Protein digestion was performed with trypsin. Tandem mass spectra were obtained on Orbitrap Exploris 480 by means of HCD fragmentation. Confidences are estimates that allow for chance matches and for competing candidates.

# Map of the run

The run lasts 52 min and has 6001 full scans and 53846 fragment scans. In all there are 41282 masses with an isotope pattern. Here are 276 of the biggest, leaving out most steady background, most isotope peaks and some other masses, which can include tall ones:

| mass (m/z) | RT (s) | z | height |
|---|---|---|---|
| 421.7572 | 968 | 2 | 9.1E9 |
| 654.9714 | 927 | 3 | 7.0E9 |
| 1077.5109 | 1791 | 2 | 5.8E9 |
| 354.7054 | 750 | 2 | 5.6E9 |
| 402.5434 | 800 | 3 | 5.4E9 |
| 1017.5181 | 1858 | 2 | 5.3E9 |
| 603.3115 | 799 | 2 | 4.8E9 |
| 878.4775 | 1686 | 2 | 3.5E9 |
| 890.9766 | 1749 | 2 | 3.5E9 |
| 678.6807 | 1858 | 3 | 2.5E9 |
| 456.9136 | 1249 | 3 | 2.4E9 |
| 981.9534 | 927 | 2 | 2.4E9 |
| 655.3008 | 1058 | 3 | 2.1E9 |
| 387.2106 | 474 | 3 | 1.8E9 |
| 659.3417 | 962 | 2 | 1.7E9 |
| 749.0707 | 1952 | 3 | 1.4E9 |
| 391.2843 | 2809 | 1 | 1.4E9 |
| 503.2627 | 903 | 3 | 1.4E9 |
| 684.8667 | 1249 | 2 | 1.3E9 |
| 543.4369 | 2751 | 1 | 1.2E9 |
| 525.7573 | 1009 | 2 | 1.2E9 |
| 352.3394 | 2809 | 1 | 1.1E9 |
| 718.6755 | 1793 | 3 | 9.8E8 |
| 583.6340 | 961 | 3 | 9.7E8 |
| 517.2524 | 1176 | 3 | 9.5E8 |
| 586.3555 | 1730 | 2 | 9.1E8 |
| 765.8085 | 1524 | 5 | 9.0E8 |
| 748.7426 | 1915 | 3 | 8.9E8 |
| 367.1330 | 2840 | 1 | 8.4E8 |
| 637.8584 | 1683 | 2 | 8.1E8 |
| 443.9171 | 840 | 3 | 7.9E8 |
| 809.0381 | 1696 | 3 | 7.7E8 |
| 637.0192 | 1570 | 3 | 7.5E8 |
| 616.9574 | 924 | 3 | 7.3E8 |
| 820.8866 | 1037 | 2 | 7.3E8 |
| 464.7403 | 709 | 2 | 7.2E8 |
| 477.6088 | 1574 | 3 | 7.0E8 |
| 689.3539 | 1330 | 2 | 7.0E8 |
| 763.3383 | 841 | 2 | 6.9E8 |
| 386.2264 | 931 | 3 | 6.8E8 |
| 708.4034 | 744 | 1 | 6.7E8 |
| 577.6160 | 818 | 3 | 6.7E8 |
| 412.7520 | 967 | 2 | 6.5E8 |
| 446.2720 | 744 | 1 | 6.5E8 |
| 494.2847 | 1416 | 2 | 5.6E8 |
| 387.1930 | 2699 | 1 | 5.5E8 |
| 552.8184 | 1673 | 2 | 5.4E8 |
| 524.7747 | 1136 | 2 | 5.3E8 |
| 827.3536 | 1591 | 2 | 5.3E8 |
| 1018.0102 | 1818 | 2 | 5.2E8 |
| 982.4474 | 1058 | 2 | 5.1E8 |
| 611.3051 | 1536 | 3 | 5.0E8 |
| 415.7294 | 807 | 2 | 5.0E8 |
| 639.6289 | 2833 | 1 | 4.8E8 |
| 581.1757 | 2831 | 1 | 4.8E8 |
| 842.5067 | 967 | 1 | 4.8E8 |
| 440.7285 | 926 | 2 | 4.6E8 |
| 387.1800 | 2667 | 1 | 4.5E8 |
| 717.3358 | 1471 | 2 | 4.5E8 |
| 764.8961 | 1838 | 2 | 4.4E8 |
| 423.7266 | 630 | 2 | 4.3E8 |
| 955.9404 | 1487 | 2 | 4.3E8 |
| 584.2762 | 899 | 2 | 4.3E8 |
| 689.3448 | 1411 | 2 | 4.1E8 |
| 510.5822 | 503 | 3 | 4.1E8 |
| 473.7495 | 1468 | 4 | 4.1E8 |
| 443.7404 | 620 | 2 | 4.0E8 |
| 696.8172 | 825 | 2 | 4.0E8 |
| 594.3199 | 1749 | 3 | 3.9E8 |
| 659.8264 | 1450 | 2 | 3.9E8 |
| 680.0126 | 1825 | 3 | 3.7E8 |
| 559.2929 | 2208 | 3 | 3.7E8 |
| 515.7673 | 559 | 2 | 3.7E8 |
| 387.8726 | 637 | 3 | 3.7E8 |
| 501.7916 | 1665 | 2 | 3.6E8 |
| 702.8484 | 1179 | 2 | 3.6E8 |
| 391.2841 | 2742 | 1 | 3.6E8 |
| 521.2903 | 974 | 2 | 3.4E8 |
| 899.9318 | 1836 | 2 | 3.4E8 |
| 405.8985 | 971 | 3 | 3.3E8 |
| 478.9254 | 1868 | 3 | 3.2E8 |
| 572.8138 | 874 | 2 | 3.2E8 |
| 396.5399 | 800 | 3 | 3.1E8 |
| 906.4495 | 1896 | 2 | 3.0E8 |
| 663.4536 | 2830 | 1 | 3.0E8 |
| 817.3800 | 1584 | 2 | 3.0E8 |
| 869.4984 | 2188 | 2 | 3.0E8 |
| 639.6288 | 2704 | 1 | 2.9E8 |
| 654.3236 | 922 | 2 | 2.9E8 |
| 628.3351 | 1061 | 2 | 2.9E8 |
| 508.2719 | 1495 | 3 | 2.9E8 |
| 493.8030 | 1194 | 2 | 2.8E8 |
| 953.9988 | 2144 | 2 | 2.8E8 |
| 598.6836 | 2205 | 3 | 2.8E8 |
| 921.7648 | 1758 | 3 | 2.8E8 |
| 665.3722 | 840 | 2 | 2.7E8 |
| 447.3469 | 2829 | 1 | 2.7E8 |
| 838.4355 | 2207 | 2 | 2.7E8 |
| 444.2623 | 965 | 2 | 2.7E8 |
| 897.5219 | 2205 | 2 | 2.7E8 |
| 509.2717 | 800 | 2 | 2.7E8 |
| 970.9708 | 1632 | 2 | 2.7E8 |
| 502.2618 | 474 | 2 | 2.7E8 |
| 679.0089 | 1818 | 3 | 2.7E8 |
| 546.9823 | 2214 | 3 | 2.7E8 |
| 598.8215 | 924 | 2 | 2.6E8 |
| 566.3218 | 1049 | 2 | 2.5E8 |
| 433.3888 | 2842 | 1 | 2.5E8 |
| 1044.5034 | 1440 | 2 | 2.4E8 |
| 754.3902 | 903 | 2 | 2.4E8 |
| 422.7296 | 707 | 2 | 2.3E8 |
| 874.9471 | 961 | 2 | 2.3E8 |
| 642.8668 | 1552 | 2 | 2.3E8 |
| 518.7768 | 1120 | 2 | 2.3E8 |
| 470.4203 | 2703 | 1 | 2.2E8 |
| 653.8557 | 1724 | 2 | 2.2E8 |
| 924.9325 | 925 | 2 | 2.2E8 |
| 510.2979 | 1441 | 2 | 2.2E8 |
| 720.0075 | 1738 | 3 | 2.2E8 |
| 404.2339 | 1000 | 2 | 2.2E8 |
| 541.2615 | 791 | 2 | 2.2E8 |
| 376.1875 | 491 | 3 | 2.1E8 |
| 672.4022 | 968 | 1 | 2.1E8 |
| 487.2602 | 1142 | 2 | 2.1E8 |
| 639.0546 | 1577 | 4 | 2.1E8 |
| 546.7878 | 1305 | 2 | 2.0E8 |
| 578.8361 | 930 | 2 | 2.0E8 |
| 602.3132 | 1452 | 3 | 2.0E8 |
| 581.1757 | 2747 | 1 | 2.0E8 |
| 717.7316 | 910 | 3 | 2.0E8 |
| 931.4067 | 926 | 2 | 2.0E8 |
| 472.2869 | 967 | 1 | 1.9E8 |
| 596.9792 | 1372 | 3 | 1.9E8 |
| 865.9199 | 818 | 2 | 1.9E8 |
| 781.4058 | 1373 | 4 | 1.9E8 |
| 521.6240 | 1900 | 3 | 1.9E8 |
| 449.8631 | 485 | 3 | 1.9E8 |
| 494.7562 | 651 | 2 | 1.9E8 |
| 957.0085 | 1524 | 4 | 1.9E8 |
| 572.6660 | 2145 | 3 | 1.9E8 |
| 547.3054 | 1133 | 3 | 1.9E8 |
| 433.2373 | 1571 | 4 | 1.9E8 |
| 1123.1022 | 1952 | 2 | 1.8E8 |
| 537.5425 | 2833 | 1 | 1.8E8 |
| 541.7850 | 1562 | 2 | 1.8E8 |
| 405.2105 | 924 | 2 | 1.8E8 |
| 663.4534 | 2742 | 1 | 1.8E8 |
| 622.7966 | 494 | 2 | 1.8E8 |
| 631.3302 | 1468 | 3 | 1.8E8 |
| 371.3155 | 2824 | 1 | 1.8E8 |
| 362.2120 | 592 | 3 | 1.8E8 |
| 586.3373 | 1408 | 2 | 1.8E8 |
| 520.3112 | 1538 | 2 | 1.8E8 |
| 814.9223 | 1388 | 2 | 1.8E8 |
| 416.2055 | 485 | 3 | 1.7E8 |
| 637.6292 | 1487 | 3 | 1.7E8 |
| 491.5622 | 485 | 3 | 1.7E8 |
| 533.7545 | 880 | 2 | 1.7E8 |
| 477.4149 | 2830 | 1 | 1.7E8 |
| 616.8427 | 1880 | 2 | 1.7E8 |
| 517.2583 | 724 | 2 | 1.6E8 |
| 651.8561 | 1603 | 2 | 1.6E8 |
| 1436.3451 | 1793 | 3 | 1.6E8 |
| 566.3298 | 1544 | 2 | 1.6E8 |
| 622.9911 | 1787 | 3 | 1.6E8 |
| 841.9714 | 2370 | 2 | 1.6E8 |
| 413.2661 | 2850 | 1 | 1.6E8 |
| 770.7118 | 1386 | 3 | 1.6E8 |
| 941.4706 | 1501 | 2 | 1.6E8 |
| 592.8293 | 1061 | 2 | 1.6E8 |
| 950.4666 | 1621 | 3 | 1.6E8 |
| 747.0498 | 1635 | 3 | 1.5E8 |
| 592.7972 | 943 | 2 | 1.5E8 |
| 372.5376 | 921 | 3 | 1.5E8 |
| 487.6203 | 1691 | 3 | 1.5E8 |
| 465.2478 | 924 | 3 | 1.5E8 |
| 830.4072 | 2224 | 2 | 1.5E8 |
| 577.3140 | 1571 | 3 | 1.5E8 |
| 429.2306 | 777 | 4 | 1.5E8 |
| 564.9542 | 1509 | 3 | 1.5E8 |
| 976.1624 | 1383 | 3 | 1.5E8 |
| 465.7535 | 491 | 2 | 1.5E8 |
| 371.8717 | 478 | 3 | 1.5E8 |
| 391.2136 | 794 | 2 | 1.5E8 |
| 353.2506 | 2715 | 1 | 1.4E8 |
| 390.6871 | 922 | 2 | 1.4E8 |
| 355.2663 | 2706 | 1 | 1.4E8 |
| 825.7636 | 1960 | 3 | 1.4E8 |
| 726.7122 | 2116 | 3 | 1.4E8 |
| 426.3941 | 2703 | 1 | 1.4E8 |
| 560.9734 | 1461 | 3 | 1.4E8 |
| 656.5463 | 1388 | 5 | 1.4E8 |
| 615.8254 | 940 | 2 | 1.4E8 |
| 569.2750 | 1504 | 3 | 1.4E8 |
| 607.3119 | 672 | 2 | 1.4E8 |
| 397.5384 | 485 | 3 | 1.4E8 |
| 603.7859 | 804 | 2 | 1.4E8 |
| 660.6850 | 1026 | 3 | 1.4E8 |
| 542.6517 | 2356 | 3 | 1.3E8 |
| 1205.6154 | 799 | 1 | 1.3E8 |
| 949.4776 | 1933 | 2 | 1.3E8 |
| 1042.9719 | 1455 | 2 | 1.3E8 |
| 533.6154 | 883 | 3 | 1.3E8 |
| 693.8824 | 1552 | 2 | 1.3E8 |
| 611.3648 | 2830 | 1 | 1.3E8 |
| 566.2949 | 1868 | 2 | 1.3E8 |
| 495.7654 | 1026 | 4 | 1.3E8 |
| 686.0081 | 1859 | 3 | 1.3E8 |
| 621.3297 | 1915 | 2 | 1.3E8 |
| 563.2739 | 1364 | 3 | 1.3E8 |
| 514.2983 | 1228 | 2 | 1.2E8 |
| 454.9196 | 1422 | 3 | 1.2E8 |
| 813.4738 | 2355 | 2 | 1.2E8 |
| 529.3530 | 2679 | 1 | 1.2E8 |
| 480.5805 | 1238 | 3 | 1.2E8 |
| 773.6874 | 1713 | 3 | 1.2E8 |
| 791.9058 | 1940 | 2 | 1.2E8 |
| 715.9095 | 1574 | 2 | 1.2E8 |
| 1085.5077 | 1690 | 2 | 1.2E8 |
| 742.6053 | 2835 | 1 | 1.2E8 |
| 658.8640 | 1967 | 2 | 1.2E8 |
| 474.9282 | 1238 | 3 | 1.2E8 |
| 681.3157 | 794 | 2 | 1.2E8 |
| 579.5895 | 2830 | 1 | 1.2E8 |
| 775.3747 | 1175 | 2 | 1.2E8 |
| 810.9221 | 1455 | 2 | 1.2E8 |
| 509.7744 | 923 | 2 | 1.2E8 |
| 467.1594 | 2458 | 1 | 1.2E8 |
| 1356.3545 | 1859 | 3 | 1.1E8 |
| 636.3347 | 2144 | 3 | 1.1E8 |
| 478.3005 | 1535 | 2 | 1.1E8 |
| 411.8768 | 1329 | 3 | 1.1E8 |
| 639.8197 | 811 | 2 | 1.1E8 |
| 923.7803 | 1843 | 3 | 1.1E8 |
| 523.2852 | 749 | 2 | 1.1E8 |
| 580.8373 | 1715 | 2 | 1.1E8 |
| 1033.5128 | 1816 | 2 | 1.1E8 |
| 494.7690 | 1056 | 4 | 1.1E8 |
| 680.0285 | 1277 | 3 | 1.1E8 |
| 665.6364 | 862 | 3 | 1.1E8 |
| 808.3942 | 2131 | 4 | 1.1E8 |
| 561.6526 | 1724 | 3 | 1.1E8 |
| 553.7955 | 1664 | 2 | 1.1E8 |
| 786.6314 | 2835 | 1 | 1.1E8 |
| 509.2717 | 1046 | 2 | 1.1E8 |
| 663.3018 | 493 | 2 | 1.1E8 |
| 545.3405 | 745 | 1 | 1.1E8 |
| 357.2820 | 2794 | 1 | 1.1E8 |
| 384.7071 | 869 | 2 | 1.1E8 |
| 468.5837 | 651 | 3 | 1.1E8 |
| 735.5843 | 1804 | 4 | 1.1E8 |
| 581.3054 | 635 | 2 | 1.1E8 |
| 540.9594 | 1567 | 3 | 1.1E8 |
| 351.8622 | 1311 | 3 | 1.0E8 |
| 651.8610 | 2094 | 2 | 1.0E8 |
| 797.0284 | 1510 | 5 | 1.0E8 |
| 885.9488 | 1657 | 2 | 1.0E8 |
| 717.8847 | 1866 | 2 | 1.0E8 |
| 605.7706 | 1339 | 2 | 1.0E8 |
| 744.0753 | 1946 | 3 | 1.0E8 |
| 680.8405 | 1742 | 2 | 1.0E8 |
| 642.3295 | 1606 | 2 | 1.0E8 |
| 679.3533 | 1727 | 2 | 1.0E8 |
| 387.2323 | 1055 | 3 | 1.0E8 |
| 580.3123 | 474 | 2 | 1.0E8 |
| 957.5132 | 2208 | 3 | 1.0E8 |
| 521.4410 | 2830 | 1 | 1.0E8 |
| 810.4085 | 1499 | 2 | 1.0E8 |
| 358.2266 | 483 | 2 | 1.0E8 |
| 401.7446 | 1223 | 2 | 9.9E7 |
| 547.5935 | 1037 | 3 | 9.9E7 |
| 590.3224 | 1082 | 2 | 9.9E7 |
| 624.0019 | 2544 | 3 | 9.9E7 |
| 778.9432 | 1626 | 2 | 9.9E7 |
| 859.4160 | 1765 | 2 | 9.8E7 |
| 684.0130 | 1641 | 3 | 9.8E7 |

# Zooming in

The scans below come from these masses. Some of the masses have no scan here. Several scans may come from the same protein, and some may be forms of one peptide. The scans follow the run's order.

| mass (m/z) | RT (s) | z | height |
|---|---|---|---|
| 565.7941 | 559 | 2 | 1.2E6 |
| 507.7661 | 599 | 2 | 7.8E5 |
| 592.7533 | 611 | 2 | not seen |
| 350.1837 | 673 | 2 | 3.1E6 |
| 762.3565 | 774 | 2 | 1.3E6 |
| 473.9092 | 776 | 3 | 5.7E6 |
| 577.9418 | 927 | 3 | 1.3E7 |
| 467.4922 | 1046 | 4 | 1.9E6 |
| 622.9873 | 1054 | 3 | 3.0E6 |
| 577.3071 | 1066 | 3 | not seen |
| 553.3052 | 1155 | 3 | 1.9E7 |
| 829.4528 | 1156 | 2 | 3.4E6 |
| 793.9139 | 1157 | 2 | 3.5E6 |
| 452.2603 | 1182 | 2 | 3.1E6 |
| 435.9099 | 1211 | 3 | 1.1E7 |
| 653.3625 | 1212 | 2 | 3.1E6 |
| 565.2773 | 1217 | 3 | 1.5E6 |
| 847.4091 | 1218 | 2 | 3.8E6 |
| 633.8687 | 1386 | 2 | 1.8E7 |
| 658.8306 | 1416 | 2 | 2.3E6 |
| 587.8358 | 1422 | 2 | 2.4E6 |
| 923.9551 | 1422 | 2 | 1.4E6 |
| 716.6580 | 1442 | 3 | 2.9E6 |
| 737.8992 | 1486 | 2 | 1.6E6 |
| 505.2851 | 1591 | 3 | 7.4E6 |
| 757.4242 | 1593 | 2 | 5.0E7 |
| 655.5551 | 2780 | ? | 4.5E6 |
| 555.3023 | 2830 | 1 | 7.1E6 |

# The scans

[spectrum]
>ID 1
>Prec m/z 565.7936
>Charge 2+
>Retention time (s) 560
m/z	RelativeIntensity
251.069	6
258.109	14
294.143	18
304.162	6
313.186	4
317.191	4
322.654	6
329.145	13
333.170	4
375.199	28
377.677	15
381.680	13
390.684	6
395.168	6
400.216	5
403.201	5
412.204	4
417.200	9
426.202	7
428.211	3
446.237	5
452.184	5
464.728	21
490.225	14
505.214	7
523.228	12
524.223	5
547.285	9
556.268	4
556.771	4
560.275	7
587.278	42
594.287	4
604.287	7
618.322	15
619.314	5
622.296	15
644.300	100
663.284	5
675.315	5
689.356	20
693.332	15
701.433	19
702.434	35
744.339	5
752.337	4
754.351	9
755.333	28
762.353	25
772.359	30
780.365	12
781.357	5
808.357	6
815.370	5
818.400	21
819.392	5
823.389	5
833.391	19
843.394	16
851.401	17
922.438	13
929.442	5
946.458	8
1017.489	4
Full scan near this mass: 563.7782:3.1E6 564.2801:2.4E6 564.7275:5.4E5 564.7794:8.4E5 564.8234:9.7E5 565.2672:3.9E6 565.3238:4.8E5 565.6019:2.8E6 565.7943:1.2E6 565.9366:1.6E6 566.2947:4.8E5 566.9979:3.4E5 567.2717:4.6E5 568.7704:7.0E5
Leading candidate: LAQEAATEAAR
Reliability: 0.90
Peaks accounted for: 317.191 -> y3, 446.237 -> y4, 547.285 -> y5, 618.322 -> y6, 689.356 -> y7, 818.400 -> y8, 946.458 -> y9, 1017.489 -> y10, 313.186 -> b3, 929.442 -> y9-NH3, 464.728 -> y9-H2O++
Probably co-isolated: EQHGAVASAAQGPDAER, 3+, precursor 565.27. Ions: 258.109 -> b2, 304.162 -> y2, 375.199 -> y3, 395.168 -> b3, 490.225 -> y4, 523.228 -> b5, 587.278 -> y5, 622.296 -> b6, 644.300 -> y6, 693.332 -> b7, 772.359 -> y7, 780.365 -> b8, 843.394 -> y8, 851.401 -> b9, 922.438 -> b10

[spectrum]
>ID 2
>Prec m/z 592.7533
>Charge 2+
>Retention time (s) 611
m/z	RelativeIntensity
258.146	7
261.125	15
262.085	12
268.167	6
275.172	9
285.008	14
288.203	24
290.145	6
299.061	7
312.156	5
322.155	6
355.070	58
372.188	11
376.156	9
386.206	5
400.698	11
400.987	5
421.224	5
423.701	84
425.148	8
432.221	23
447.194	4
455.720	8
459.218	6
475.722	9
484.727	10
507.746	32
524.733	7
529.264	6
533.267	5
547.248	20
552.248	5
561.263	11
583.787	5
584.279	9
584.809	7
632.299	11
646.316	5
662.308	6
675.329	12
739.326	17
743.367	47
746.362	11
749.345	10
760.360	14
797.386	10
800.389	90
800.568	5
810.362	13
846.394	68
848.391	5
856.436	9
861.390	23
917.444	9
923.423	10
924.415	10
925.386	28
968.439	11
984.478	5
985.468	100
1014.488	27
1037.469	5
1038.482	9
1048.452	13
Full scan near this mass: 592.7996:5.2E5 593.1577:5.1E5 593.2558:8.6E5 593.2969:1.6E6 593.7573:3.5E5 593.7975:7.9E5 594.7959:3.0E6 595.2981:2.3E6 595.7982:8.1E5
Leading candidate: M(ox)NYQNDDIR
Reliability: 0.45
Competing matches: M(ox)NYQNDDLR, probability 0.45
Leucine and isoleucine cannot be told apart here.
Peaks accounted for, taking the likeliest candidate: 288.203 -> y2, 632.299 -> y5, 760.360 -> y6, 923.423 -> y7, 1037.469 -> y8, 262.085 -> b2, 425.148 -> b3, 386.206 -> y3-NH3
Probably co-isolated: AVPAPSETEGAR, 2+, precursor 592.80. Ions: 268.167 -> b3, 432.221 -> y4, 533.267 -> y5, 662.308 -> y6, 749.345 -> y7, 846.394 -> y8, 1014.488 -> y10

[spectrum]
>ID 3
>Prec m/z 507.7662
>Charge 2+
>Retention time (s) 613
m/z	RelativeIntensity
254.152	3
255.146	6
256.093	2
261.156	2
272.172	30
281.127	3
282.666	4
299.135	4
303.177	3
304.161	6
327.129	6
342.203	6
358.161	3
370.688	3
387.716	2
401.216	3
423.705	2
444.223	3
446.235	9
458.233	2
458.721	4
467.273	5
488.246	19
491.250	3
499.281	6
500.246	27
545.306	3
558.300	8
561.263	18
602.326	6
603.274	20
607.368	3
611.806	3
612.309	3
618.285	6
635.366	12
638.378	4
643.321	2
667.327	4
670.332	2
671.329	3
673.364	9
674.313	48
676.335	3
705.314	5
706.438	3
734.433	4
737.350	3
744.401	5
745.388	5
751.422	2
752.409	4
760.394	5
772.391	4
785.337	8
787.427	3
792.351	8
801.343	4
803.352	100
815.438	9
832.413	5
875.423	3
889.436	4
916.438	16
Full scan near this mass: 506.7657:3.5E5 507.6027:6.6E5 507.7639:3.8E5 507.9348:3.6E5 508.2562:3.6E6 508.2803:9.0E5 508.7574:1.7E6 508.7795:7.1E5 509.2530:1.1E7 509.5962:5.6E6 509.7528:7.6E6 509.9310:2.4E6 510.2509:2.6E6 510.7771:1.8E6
Leading candidate: IEDVPASQR
Reliability: 0.90
Peaks accounted for: 303.177 -> y2, 558.300 -> y5, 772.391 -> y7, 358.161 -> b3, 444.223 -> y4-NH3
Probably co-isolated: VLEADSEPR, 2+, precursor 508.26. Ions: 272.172 -> y2, 342.203 -> b3, 401.216 -> y3, 488.246 -> y4, 603.274 -> y5, 674.313 -> y6, 803.352 -> y7, 916.438 -> y8

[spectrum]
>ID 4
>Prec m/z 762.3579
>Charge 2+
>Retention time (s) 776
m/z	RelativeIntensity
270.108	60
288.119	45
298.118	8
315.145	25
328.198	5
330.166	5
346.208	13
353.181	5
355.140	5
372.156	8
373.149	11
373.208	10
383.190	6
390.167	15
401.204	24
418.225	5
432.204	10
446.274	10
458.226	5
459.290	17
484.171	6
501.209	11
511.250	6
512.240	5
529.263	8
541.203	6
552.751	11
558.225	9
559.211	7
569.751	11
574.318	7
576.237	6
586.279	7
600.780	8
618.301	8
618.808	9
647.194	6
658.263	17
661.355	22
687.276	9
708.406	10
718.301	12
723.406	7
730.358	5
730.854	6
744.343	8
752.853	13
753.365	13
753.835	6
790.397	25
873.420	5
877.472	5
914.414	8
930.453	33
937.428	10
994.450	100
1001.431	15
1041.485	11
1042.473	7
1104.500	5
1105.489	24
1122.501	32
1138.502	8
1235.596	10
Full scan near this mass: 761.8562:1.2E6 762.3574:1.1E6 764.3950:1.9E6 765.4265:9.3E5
Leading candidate: ASELQGMESDLQSK as its M+1 isotope
Reliability: 0.85
Peaks accounted for: 937.428 -> y8, 994.450 -> y9, 1122.501 -> y10, 1235.596 -> y11, 618.301 -> y11++, 288.119 -> b3, 401.204 -> b4, 529.263 -> b5, 586.279 -> b6, 1104.500 -> y10-H2O, 1105.489 -> y10-NH3, 552.751 -> y10-H2O++, 270.108 -> b3-H2O, 383.190 -> b4-H2O, 511.250 -> b5-H2O, 512.240 -> b5-NH3, 373.208 -> a4, 752.853 -> precursor-H2O++, 330.166 -> internal SEL, 458.226 -> internal SELQ, 618.808 -> y11++ isotope

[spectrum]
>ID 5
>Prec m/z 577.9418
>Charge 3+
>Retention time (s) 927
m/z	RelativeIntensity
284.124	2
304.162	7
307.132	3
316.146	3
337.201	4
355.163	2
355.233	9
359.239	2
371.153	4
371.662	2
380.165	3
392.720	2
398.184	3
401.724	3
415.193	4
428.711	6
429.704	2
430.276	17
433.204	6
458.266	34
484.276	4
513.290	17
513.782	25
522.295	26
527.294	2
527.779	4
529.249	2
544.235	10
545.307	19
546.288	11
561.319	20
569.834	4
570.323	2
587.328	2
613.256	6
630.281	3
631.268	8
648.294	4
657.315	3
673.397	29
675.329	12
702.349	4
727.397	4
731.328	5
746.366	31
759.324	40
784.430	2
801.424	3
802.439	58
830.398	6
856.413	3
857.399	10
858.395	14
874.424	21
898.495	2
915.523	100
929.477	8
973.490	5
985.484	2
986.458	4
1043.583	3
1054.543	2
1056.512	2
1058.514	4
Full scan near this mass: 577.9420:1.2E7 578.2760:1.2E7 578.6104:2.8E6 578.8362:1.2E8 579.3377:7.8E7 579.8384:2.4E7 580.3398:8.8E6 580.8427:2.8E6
Leading candidate: REEESQVQAELEER
Reliability: 0.99
Peaks accounted for: 304.162 -> y2, 433.204 -> y3, 546.288 -> y4, 675.329 -> y5, 746.366 -> y6, 874.424 -> y7, 973.490 -> y8, 415.193 -> b3, 544.235 -> b4, 631.268 -> b5, 759.324 -> b6, 380.165 -> b6++, 858.395 -> b7, 429.704 -> b7++, 986.458 -> b8, 529.249 -> b9++, 657.315 -> y5-H2O, 856.413 -> y7-H2O, 857.399 -> y7-NH3, 428.711 -> y7-H2O++, 613.256 -> b5-H2O, 307.132 -> b5-H2O++, 731.328 -> a6, 830.398 -> a7
Probably co-isolated: LQIEKDALAR, 2+, precursor 578.84. Ions: 355.233 -> b3, 359.239 -> y3, 430.276 -> y4, 484.276 -> b4, 545.307 -> y5, 673.397 -> y6, 727.397 -> b6, 802.439 -> y7, 915.523 -> y8, 1043.583 -> y9

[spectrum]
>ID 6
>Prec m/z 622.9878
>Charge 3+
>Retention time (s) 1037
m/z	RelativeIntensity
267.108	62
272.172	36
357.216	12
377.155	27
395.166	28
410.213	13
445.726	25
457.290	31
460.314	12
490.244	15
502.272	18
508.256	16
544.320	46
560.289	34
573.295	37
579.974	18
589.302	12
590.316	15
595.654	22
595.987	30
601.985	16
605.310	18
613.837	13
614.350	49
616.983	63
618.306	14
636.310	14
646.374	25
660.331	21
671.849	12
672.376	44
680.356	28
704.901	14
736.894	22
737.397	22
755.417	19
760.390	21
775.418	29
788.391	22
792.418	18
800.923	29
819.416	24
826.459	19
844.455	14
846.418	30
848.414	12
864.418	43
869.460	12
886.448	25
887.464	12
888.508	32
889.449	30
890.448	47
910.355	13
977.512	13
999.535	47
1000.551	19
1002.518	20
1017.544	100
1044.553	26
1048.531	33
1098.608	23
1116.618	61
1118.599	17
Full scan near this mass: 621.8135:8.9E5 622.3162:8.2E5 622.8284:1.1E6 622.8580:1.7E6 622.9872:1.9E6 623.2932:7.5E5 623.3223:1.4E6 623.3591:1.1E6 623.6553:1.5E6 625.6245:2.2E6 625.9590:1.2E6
Leading candidate: EHQIQLDIAM(ox)QSGKPR
Reliability: 0.99
Peaks accounted for: 272.172 -> y2, 457.290 -> y4, 544.320 -> y5, 672.376 -> y6, 819.416 -> y7, 410.213 -> y7++, 890.448 -> y8, 445.726 -> y8++, 502.272 -> y9++, 680.356 -> y12++, 736.894 -> y13++, 800.923 -> y14++, 869.460 -> y15++, 579.974 -> y15+++, 267.108 -> b2, 395.166 -> b3, 508.256 -> b4, 636.310 -> b5, 864.418 -> b7, 977.512 -> b8, 1048.531 -> b9, 755.417 -> y7-CH4SO, 671.849 -> y12-NH3++, 704.901 -> y13-CH4SO++, 792.418 -> y14-NH3++, 377.155 -> b3-H2O, 490.244 -> b4-H2O, 618.306 -> b5-H2O, 846.418 -> b7-H2O, 616.983 -> precursor-H2O+++, 737.397 -> y13++ isotope

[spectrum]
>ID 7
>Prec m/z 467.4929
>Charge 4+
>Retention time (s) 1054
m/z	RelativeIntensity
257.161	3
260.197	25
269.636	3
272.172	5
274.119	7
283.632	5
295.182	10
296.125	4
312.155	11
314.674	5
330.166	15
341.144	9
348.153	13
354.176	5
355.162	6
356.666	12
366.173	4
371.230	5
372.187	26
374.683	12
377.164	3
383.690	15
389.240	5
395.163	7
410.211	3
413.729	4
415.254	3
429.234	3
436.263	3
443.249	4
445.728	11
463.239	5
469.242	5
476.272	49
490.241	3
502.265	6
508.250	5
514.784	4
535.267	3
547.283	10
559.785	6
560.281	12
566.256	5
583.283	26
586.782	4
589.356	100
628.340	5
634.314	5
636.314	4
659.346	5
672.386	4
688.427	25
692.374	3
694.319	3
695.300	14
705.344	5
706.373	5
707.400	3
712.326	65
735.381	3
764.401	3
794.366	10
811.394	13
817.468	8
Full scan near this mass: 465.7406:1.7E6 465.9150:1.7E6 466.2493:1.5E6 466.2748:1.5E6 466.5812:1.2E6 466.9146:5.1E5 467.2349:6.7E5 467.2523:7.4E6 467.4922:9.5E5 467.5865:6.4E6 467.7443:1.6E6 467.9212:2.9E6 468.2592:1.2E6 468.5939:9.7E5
Same neutral mass as scan 6, in a different charge state and at about the same time. Recurring here: that scan's b3, b4, b5, y2, y6, y7++, y8++ and y9++.
Leading candidate: EHQIQLDIAM(ox)QSGKPR
Reliability: 0.90
Peaks accounted for: 272.172 -> y2, 672.386 -> y6, 410.211 -> y7++, 445.728 -> y8++, 502.265 -> y9++, 559.785 -> y10++, 395.163 -> b3, 508.250 -> b4, 636.314 -> b5, 413.729 -> y8-CH4SO++, 377.164 -> b3-H2O, 490.241 -> b4-H2O, 463.239 -> precursor-NH3++++
Probably co-isolated: KQDPNEVISEIK, 3+, precursor 467.25. Ions: 257.161 -> b2, 260.197 -> y2, 372.187 -> b3, 389.240 -> y3, 469.242 -> b4, 476.272 -> y4, 583.283 -> b5, 589.356 -> y5, 688.427 -> y6, 712.326 -> b6, 811.394 -> b7, 817.468 -> y7

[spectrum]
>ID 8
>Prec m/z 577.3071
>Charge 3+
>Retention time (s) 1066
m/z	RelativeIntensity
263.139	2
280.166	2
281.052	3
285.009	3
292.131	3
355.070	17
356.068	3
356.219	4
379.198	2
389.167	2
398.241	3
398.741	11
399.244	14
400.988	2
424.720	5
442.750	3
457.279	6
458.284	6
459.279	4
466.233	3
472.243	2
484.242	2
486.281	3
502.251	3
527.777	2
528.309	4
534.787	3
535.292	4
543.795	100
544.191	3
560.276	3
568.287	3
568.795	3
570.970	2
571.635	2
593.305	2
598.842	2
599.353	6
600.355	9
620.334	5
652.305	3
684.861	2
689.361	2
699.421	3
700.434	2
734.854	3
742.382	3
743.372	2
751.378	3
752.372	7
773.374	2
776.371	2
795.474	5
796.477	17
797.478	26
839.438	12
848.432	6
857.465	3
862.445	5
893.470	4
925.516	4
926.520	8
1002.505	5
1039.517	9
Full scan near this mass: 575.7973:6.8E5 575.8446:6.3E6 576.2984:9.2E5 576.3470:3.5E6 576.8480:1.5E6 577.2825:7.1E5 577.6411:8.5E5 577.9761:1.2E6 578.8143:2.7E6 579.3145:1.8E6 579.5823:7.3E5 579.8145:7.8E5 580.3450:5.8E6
Leading candidate: LIATDTIYPHTGQTAK
Reliability: 0.90
Peaks accounted for: 742.382 -> y7, 839.438 -> y8, 1002.505 -> y9, 752.372 -> y14++, 743.372 -> y14-H2O++, 571.635 -> precursor-NH3+++
Probably co-isolated: LLEPVAAPAAAK, 2+, precursor 575.85. Ions: 356.219 -> b3, 457.279 -> y5, 599.353 -> y7, 795.474 -> y9

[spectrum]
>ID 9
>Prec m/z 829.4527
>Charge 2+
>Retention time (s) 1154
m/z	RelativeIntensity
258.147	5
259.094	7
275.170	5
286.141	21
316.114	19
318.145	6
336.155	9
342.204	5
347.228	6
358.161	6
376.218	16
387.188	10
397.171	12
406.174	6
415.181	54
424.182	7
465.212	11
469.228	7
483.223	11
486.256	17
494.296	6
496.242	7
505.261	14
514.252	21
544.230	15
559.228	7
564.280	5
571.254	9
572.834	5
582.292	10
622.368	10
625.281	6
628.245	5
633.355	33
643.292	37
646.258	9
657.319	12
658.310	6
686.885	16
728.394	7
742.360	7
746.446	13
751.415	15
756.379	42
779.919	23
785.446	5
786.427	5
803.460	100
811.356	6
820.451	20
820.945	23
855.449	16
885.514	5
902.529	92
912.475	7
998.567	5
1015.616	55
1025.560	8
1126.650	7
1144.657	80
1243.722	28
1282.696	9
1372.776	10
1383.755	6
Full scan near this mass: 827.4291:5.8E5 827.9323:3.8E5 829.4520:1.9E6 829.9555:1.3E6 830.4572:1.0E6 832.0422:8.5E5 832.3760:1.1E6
Leading candidate: no peptide assigned

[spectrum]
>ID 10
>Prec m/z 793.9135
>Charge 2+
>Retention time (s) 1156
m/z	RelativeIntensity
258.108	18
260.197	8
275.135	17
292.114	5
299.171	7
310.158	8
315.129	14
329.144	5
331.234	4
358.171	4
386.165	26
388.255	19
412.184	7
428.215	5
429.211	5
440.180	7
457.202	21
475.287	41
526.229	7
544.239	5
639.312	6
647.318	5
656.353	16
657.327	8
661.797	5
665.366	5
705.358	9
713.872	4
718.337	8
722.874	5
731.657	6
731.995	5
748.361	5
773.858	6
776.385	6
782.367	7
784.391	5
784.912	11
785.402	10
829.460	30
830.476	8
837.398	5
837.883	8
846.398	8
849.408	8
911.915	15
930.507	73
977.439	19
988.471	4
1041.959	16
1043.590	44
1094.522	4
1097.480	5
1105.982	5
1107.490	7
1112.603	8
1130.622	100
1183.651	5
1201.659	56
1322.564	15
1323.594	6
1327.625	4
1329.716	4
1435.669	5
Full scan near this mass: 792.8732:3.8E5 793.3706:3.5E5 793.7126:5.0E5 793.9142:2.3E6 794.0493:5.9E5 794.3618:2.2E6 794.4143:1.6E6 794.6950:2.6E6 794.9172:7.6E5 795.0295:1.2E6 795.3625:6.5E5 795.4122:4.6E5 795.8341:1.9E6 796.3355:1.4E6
Leading candidate: no peptide assigned
Part of the spectrum fits: VAQEMMQQISQEETTGDRDGK, 3+, precursor 794.36. Ions: 299.171 -> b3, 428.215 -> b4, 748.361 -> y7, 849.408 -> y8, 1107.490 -> y10, 1435.669 -> y13

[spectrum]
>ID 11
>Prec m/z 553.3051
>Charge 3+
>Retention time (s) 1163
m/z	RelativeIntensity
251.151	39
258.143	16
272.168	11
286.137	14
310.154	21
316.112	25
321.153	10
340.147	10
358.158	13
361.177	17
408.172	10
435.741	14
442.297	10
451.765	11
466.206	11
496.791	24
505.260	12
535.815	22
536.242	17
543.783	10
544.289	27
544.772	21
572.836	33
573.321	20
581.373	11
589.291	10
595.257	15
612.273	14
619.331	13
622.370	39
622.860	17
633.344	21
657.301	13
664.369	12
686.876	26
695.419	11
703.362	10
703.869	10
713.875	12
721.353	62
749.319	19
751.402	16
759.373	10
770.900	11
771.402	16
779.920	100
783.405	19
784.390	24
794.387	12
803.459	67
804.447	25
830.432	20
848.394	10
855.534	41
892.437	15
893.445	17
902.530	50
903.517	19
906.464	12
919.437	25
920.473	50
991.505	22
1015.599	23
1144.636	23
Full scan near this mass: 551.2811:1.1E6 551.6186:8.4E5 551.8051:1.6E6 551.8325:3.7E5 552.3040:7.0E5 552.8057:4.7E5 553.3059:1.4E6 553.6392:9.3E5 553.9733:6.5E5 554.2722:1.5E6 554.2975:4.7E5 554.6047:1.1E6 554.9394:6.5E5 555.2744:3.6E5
Leading candidate: VGEEVEIVGIKE(cam)TAK
Reliability: 0.60
Competing matches: VGEEVEIVGIKETAK(cam), probability 0.05
The fragments leave the site open.
Peaks accounted for, taking the likeliest candidate: 505.260 -> y4, 633.344 -> y5, 803.459 -> y7, 902.530 -> y8, 451.765 -> y8++, 1015.599 -> y9, 1144.636 -> y10, 572.836 -> y10++, 622.370 -> y11++, 686.876 -> y12++, 751.402 -> y13++, 779.920 -> y14++, 286.137 -> b3, 770.900 -> y14-H2O++, 771.402 -> y14-NH3++, 258.143 -> a3, 316.112 -> internal GEE, 340.147 -> internal EEV-H2O, 358.158 -> internal EEV

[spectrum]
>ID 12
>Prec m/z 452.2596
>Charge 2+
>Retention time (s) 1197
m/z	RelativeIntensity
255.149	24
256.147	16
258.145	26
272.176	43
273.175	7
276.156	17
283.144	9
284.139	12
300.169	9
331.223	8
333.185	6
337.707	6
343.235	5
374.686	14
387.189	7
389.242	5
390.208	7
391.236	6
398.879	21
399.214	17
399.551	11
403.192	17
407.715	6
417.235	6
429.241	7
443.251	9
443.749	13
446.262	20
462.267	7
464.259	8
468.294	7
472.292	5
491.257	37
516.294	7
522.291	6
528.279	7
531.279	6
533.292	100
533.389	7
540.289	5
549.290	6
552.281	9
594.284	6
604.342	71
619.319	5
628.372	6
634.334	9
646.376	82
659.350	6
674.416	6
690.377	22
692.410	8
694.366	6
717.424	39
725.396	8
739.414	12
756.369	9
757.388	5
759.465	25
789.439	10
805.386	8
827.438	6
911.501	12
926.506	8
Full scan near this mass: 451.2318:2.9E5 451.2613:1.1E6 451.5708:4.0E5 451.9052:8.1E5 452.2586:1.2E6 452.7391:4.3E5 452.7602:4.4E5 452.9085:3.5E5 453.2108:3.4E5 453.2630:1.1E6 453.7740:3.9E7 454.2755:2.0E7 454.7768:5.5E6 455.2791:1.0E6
Leading candidate: GSLISGLEK
Reliability: 0.99
Peaks accounted for: 276.156 -> y2, 389.242 -> y3, 446.262 -> y4, 533.292 -> y5, 646.376 -> y6, 759.465 -> y7, 258.145 -> b3, 628.372 -> b7, 429.241 -> y4-NH3, 443.251 -> precursor-H2O++, 443.749 -> precursor-NH3++, 387.189 -> internal SGLE

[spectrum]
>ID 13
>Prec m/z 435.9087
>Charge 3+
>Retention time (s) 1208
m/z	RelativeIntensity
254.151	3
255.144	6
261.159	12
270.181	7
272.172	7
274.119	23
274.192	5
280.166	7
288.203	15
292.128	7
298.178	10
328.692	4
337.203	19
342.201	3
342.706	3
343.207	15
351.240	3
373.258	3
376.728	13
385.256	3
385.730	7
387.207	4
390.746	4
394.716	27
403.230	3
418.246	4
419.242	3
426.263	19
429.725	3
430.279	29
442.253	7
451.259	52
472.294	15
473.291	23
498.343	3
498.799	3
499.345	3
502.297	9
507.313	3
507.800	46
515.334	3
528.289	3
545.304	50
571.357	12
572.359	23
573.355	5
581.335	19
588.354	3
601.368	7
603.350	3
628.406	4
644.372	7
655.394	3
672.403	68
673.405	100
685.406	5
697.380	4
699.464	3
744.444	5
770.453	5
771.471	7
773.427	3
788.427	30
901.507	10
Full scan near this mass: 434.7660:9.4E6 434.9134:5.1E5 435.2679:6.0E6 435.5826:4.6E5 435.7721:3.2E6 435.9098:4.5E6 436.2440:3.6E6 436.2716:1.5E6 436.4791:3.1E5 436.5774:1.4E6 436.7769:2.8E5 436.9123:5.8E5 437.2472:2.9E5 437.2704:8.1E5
Leading candidate: GSFLIDKN(deam)GVVR
Reliability: 0.99
Peaks accounted for: 373.258 -> y3, 430.279 -> y4, 545.304 -> y5, 673.405 -> y6, 337.203 -> y6++, 788.427 -> y7, 394.716 -> y7++, 901.507 -> y8, 451.259 -> y8++, 507.800 -> y9++, 581.335 -> y10++, 292.128 -> b3, 328.692 -> y6-NH3++, 442.253 -> y8-H2O++, 498.799 -> y9-H2O++, 274.119 -> b3-H2O, 387.207 -> b4-H2O, 429.725 -> b8-H2O++, 261.159 -> internal FL, 342.201 -> internal LID

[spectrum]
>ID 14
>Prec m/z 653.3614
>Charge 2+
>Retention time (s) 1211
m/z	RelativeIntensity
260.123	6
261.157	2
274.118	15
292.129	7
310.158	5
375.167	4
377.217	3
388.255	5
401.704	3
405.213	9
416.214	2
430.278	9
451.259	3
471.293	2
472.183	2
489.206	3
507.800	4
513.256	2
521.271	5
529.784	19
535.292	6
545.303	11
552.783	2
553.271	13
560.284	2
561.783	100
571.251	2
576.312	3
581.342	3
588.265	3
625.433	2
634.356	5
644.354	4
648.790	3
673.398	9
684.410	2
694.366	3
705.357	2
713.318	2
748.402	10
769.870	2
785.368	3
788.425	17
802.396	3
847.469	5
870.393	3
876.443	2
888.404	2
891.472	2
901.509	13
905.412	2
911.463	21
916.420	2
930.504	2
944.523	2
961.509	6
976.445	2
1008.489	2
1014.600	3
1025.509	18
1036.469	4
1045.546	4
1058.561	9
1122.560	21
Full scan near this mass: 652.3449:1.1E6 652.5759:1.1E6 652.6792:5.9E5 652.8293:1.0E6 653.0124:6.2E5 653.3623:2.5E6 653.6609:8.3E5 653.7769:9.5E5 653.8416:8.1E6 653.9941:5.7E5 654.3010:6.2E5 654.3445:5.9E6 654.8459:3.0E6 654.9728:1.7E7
Same neutral mass as scan 13, in a different charge state and at about the same time. Recurring here: that scan's b3, y4, y5, y6, y7, y8, y8++ and y9++.
Leading candidate: GSFLIDKN(deam)GVVR
Reliability: 0.99
Peaks accounted for: 430.278 -> y4, 545.303 -> y5, 673.398 -> y6, 788.425 -> y7, 901.509 -> y8, 451.259 -> y8++, 1014.600 -> y9, 507.800 -> y9++, 292.129 -> b3, 405.213 -> b4, 876.443 -> b8, 274.118 -> b3-H2O, 377.217 -> a4, 644.354 -> precursor-H2O++

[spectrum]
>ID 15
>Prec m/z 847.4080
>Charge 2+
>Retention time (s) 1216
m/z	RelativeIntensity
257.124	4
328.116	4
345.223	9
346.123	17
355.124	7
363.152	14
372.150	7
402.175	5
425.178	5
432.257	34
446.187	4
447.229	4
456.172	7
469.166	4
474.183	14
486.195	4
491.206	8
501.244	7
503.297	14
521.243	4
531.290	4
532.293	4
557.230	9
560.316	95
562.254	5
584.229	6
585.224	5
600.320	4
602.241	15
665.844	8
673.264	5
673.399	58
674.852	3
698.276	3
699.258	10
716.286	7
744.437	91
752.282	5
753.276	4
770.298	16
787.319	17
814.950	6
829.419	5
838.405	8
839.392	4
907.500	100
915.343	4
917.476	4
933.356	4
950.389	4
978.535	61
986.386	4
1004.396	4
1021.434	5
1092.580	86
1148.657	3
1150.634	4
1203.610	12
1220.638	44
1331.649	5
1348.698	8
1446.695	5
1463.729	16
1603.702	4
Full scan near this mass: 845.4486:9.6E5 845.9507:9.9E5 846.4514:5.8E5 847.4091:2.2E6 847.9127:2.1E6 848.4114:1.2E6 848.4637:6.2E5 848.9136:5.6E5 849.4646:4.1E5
Leading candidate: TEDQQNAYALGASLGR
Reliability: 0.99
Peaks accounted for: 345.223 -> y3, 432.257 -> y4, 503.297 -> y5, 560.316 -> y6, 673.399 -> y7, 744.437 -> y8, 907.500 -> y9, 978.535 -> y10, 1092.580 -> y11, 1220.638 -> y12, 1348.698 -> y13, 674.852 -> y13++, 1463.729 -> y14, 346.123 -> b3, 474.183 -> b4, 602.241 -> b5, 716.286 -> b6, 787.319 -> b7, 950.389 -> b8, 1203.610 -> y12-NH3, 665.844 -> y13-H2O++, 1446.695 -> y14-NH3, 328.116 -> b3-H2O, 456.172 -> b4-H2O, 584.229 -> b5-H2O, 698.276 -> b6-H2O, 699.258 -> b6-NH3, 770.298 -> b7-NH3, 933.356 -> b8-NH3, 1004.396 -> b9-NH3, 446.187 -> a4, 838.405 -> precursor-H2O++, 257.124 -> internal QQ, 372.150 -> internal DQQ, 486.195 -> internal DQQN

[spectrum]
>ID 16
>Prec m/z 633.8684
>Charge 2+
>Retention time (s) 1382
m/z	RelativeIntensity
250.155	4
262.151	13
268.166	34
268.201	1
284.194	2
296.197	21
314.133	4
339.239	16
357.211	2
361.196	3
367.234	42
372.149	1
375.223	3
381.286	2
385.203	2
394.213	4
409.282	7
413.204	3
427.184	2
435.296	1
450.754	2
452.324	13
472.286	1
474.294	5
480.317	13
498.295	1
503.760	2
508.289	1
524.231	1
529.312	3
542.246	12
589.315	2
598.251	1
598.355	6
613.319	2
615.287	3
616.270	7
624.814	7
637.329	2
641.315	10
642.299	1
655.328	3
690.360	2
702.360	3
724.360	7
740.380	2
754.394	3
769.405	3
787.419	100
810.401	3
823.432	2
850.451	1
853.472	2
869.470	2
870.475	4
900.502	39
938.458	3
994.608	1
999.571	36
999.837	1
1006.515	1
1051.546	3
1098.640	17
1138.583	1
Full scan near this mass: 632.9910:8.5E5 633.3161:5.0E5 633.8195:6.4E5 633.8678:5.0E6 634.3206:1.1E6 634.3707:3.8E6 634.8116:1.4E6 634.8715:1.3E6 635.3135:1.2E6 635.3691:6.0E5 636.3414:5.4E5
Leading candidate: APVVIPTDVEVK
Reliability: 0.99
Peaks accounted for: 375.223 -> y3, 474.294 -> y4, 589.315 -> y5, 690.360 -> y6, 787.419 -> y7, 394.213 -> y7++, 900.502 -> y8, 450.754 -> y8++, 999.571 -> y9, 1098.640 -> y10, 598.355 -> y11++, 268.166 -> b3, 367.234 -> b4, 480.317 -> b5, 357.211 -> y3-H2O, 769.405 -> y7-H2O, 385.203 -> y7-H2O++, 250.155 -> b3-H2O, 339.239 -> a4, 452.324 -> a5, 296.197 -> internal PVV, 314.133 -> internal PTD, 409.282 -> internal PVVI, 413.204 -> internal PTDV, 542.246 -> internal PTDVE, 641.315 -> internal PTDVEV

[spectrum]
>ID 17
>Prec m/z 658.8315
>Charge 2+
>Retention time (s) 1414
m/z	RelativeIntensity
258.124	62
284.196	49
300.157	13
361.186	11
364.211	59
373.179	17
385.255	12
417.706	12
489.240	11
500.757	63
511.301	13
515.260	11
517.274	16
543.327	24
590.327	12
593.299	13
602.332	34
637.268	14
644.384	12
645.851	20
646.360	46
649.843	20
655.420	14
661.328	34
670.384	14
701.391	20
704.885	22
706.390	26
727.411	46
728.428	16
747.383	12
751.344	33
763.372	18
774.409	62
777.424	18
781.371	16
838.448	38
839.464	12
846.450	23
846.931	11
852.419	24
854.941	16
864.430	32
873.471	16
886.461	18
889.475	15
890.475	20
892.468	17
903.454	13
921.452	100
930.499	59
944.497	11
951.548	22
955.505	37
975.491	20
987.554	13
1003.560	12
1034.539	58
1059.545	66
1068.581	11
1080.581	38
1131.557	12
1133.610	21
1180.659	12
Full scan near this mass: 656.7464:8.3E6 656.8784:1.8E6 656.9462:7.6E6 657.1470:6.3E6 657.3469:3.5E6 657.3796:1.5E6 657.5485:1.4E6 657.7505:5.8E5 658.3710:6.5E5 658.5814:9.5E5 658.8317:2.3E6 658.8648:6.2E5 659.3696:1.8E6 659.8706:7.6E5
Leading candidate: (pyro)-QAELDAYSAPIR
Reliability: 0.90
Peaks accounted for: 385.255 -> y3, 543.327 -> y5, 706.390 -> y6, 777.424 -> y7, 892.468 -> y8
Probably co-isolated: KSETFSTAADGQTQVEIHVLQGER, 4+, precursor 658.58. Ions: 361.186 -> y3, 489.240 -> y4, 701.391 -> y6, 781.371 -> b7, 1080.581 -> y9

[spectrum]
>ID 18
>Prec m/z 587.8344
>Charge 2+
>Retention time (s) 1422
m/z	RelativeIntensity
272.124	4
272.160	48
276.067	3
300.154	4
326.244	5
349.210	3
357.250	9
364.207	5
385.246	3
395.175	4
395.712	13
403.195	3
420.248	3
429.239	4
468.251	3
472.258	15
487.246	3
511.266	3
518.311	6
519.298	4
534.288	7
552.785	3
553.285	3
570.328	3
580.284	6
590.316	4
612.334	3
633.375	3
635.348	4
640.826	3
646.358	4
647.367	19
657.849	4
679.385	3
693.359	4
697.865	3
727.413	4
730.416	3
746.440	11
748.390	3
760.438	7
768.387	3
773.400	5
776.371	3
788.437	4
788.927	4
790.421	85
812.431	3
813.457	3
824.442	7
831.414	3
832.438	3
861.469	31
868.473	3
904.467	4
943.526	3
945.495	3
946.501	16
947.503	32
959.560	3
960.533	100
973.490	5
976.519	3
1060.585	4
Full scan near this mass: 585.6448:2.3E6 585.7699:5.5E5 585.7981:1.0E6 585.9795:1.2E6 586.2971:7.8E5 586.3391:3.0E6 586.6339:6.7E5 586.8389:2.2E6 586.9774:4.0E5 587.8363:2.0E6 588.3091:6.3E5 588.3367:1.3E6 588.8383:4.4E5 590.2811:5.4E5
Leading candidate: TIVDVLNATTK
Reliability: 0.90
Peaks accounted for: 349.210 -> y3, 420.248 -> y4, 534.288 -> y5, 647.367 -> y6, 746.440 -> y7, 861.469 -> y8, 960.533 -> y9, 429.239 -> b4, 943.526 -> y9-NH3, 472.258 -> y9-NH3++

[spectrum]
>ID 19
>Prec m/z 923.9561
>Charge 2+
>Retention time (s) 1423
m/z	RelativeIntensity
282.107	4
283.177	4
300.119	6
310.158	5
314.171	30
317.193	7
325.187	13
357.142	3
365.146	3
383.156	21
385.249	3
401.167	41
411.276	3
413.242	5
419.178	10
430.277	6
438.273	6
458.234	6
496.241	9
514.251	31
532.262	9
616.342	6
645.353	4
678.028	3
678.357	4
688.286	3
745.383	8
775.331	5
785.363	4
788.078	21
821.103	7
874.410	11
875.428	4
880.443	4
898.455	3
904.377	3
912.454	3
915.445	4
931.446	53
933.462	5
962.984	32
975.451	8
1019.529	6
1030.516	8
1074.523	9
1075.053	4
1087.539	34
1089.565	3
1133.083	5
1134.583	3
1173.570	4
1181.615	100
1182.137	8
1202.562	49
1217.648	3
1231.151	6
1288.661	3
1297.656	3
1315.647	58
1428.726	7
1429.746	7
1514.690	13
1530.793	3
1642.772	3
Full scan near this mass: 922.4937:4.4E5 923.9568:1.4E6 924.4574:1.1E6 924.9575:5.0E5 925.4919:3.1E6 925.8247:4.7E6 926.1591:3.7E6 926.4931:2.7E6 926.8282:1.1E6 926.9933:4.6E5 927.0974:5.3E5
Leading candidate: DTTTIIDGVGEEAAIQ(deam)GR
Reliability: 0.95
Peaks accounted for: 616.342 -> y6, 745.383 -> y7, 931.446 -> y9, 1030.516 -> y10, 1087.539 -> y11, 1202.562 -> y12, 1315.647 -> y13, 1428.726 -> y14, 419.178 -> b4, 532.262 -> b5, 645.353 -> b6, 300.119 -> b3-H2O, 401.167 -> b4-H2O, 514.251 -> b5-H2O, 898.455 -> b9-H2O, 915.445 -> precursor-NH3++, 314.171 -> internal AIQ(deam)

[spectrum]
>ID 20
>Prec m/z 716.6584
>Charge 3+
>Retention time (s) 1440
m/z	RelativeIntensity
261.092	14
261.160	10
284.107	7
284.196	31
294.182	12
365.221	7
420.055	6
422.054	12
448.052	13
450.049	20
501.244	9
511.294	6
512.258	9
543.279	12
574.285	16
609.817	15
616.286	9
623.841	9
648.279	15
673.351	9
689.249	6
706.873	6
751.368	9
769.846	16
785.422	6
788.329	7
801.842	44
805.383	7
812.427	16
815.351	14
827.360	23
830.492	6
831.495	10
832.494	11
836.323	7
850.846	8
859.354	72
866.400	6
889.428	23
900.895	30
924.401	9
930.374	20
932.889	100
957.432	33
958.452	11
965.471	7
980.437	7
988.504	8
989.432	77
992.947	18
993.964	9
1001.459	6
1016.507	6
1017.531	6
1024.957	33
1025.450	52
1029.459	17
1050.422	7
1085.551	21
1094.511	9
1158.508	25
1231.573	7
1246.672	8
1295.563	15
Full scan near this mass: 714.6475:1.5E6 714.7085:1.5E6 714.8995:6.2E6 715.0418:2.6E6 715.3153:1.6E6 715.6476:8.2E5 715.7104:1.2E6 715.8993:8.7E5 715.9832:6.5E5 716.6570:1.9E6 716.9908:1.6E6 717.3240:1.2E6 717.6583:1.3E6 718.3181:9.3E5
Leading candidate: VALFDGSYHEVDSSEM(ox)AFK
Reliability: 0.99
Peaks accounted for: 294.182 -> y2, 365.221 -> y3, 512.258 -> y4, 815.351 -> y7, 930.374 -> y8, 1029.459 -> y9, 1158.508 -> y10, 1295.563 -> y11, 648.279 -> y11++, 801.842 -> y14++, 859.354 -> y15++, 932.889 -> y16++, 989.432 -> y17++, 1024.957 -> y18++, 284.196 -> b3, 751.368 -> y7-CH4SO, 616.286 -> y11-CH4SO++, 769.846 -> y14-CH4SO++, 827.360 -> y15-CH4SO++, 850.846 -> y15-NH3++, 900.895 -> y16-CH4SO++, 957.432 -> y17-CH4SO++, 980.437 -> y17-H2O++, 992.947 -> y18-CH4SO++, 261.160 -> internal LF, 1025.450 -> y18++ isotope

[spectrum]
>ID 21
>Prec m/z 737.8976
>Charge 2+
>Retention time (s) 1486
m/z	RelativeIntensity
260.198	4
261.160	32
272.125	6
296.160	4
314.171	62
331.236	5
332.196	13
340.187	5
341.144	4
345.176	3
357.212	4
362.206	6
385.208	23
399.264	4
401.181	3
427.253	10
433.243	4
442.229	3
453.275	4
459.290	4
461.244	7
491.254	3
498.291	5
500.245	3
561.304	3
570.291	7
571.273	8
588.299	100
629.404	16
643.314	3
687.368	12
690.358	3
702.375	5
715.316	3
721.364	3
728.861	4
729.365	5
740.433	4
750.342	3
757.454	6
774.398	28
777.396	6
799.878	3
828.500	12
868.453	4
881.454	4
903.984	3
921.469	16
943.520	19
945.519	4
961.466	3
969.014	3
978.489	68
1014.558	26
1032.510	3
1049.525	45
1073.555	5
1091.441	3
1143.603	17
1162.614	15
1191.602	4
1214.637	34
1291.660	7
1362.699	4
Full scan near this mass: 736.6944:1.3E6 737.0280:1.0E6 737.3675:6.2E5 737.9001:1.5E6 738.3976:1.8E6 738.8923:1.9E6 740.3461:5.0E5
Leading candidate: FLAEADAQGLQALK
Reliability: 0.99
Peaks accounted for: 260.198 -> y2, 331.236 -> y3, 459.290 -> y4, 629.404 -> y6, 757.454 -> y7, 828.500 -> y8, 943.520 -> y9, 1014.558 -> y10, 1143.603 -> y11, 1214.637 -> y12, 261.160 -> b2, 332.196 -> b3, 461.244 -> b4, 740.433 -> y7-NH3, 433.243 -> a4, 272.125 -> internal AEA, 296.160 -> internal LAE-H2O, 314.171 -> internal LAE, 385.208 -> internal LAEA

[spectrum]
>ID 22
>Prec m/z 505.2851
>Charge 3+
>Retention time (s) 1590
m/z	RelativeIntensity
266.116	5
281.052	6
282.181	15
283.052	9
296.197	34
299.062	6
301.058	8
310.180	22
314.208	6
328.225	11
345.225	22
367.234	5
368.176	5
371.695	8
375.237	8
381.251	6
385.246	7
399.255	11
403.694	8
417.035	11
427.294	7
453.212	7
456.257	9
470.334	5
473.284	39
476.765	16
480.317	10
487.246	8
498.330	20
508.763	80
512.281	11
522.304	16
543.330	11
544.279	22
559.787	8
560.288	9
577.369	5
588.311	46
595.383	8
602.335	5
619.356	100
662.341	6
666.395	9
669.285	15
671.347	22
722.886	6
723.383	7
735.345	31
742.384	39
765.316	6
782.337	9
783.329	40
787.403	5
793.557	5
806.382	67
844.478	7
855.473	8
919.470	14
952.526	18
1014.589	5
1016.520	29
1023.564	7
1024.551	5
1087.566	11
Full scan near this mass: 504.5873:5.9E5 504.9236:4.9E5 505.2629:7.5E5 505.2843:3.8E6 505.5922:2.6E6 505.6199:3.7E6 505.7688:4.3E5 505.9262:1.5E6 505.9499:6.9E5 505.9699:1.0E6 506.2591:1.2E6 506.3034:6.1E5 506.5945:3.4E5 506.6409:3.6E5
Leading candidate: VTLIAPIAM(ox)DQGLR
Reliability: 0.99
Peaks accounted for: 345.225 -> y3, 473.284 -> y4, 588.311 -> y5, 735.345 -> y6, 368.176 -> y6++, 806.382 -> y7, 403.694 -> y7++, 919.470 -> y8, 1016.520 -> y9, 508.763 -> y9++, 1087.566 -> y10, 544.279 -> y10++, 314.208 -> b3, 427.294 -> b4, 498.330 -> b5, 595.383 -> b6, 456.257 -> y4-NH3, 671.347 -> y6-CH4SO, 742.384 -> y7-CH4SO, 371.695 -> y7-CH4SO++, 855.473 -> y8-CH4SO, 952.526 -> y9-CH4SO, 476.765 -> y9-CH4SO++, 512.281 -> y10-CH4SO++, 296.197 -> b3-H2O, 480.317 -> b5-H2O, 577.369 -> b6-H2O, 1023.564 -> b10-H2O, 470.334 -> a5, 282.181 -> internal IAP, 328.225 -> internal TLI
Probably co-isolated: HSLDTNNIPFLSR, 3+, precursor 505.26. Ions: 375.237 -> y3, 453.212 -> b4, 522.304 -> y4, 619.356 -> y5

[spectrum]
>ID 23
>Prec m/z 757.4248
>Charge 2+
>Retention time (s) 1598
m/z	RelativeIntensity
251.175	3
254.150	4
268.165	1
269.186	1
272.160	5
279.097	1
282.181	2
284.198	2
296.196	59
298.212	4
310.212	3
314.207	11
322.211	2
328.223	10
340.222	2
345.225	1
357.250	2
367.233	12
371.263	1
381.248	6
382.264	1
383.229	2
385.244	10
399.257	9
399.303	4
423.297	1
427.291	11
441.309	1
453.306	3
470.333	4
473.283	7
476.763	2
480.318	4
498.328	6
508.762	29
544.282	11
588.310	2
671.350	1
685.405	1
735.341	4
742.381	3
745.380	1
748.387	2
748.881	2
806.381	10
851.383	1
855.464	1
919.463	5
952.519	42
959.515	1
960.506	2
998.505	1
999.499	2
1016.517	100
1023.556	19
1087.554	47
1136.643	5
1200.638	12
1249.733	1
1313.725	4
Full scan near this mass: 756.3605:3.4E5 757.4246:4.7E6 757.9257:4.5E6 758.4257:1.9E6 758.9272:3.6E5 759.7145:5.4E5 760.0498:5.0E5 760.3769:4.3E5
The same neutral mass as scan 22, at another charge and at about the same time. The peaks in common include scan 22's y5, y6, y7, y8, y9, y9++, y10 and y10++.
Leading candidate: VTLIAPIAM(ox)DQGLR
Reliability: 0.99
Peaks accounted for: 345.225 -> y3, 473.283 -> y4, 588.310 -> y5, 735.341 -> y6, 806.381 -> y7, 919.463 -> y8, 1016.517 -> y9, 508.762 -> y9++, 1087.554 -> y10, 544.282 -> y10++, 1200.638 -> y11, 1313.725 -> y12, 314.207 -> b3, 427.291 -> b4, 498.328 -> b5, 671.350 -> y6-CH4SO, 742.381 -> y7-CH4SO, 855.464 -> y8-CH4SO, 952.519 -> y9-CH4SO, 998.505 -> y9-H2O, 999.499 -> y9-NH3, 476.763 -> y9-CH4SO++, 1136.643 -> y11-CH4SO, 296.196 -> b3-H2O, 480.318 -> b5-H2O, 1023.556 -> b10-H2O, 470.333 -> a5, 282.181 -> internal IAP, 298.212 -> internal LIA, 310.212 -> internal TLI-H2O, 328.223 -> internal TLI, 399.257 -> internal TLIA

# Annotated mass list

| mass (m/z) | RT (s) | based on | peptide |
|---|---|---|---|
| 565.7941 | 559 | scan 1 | LAQEAATEAAR |
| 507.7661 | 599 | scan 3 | IEDVPASQR |
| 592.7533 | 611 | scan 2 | M(ox)NYQNDDIR (I or L uncertain) |
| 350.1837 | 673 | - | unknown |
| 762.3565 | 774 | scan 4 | ASELQGMESDLQSK as its M+1 isotope |
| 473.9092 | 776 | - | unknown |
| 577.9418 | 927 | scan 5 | REEESQVQAELEER |
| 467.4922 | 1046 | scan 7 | EHQIQLDIAM(ox)QSGKPR |
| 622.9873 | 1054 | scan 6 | EHQIQLDIAM(ox)QSGKPR |
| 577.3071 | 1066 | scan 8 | LIATDTIYPHTGQTAK |
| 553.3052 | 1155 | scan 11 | VGEEVEIVGIKE(cam)TAK (uncertain) |
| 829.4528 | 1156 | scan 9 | unknown |
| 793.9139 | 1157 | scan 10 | unknown |
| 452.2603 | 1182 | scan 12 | GSLISGLEK |
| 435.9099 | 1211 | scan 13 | GSFLIDKN(deam)GVVR |
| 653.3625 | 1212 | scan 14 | GSFLIDKN(deam)GVVR |
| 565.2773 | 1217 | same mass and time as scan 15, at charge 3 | TEDQQNAYALGASLGR |
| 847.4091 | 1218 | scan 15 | TEDQQNAYALGASLGR |
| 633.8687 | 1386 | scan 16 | APVVIPTDVEVK |
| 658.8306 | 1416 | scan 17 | (pyro)-QAELDAYSAPIR |
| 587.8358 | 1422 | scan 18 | TIVDVLNATTK |
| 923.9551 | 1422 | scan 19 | DTTTIIDGVGEEAAIQ(deam)GR |
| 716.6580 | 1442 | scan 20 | VALFDGSYHEVDSSEM(ox)AFK |
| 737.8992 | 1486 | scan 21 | FLAEADAQGLQALK |
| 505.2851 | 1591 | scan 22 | VTLIAPIAM(ox)DQGLR |
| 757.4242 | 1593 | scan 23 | VTLIAPIAM(ox)DQGLR |
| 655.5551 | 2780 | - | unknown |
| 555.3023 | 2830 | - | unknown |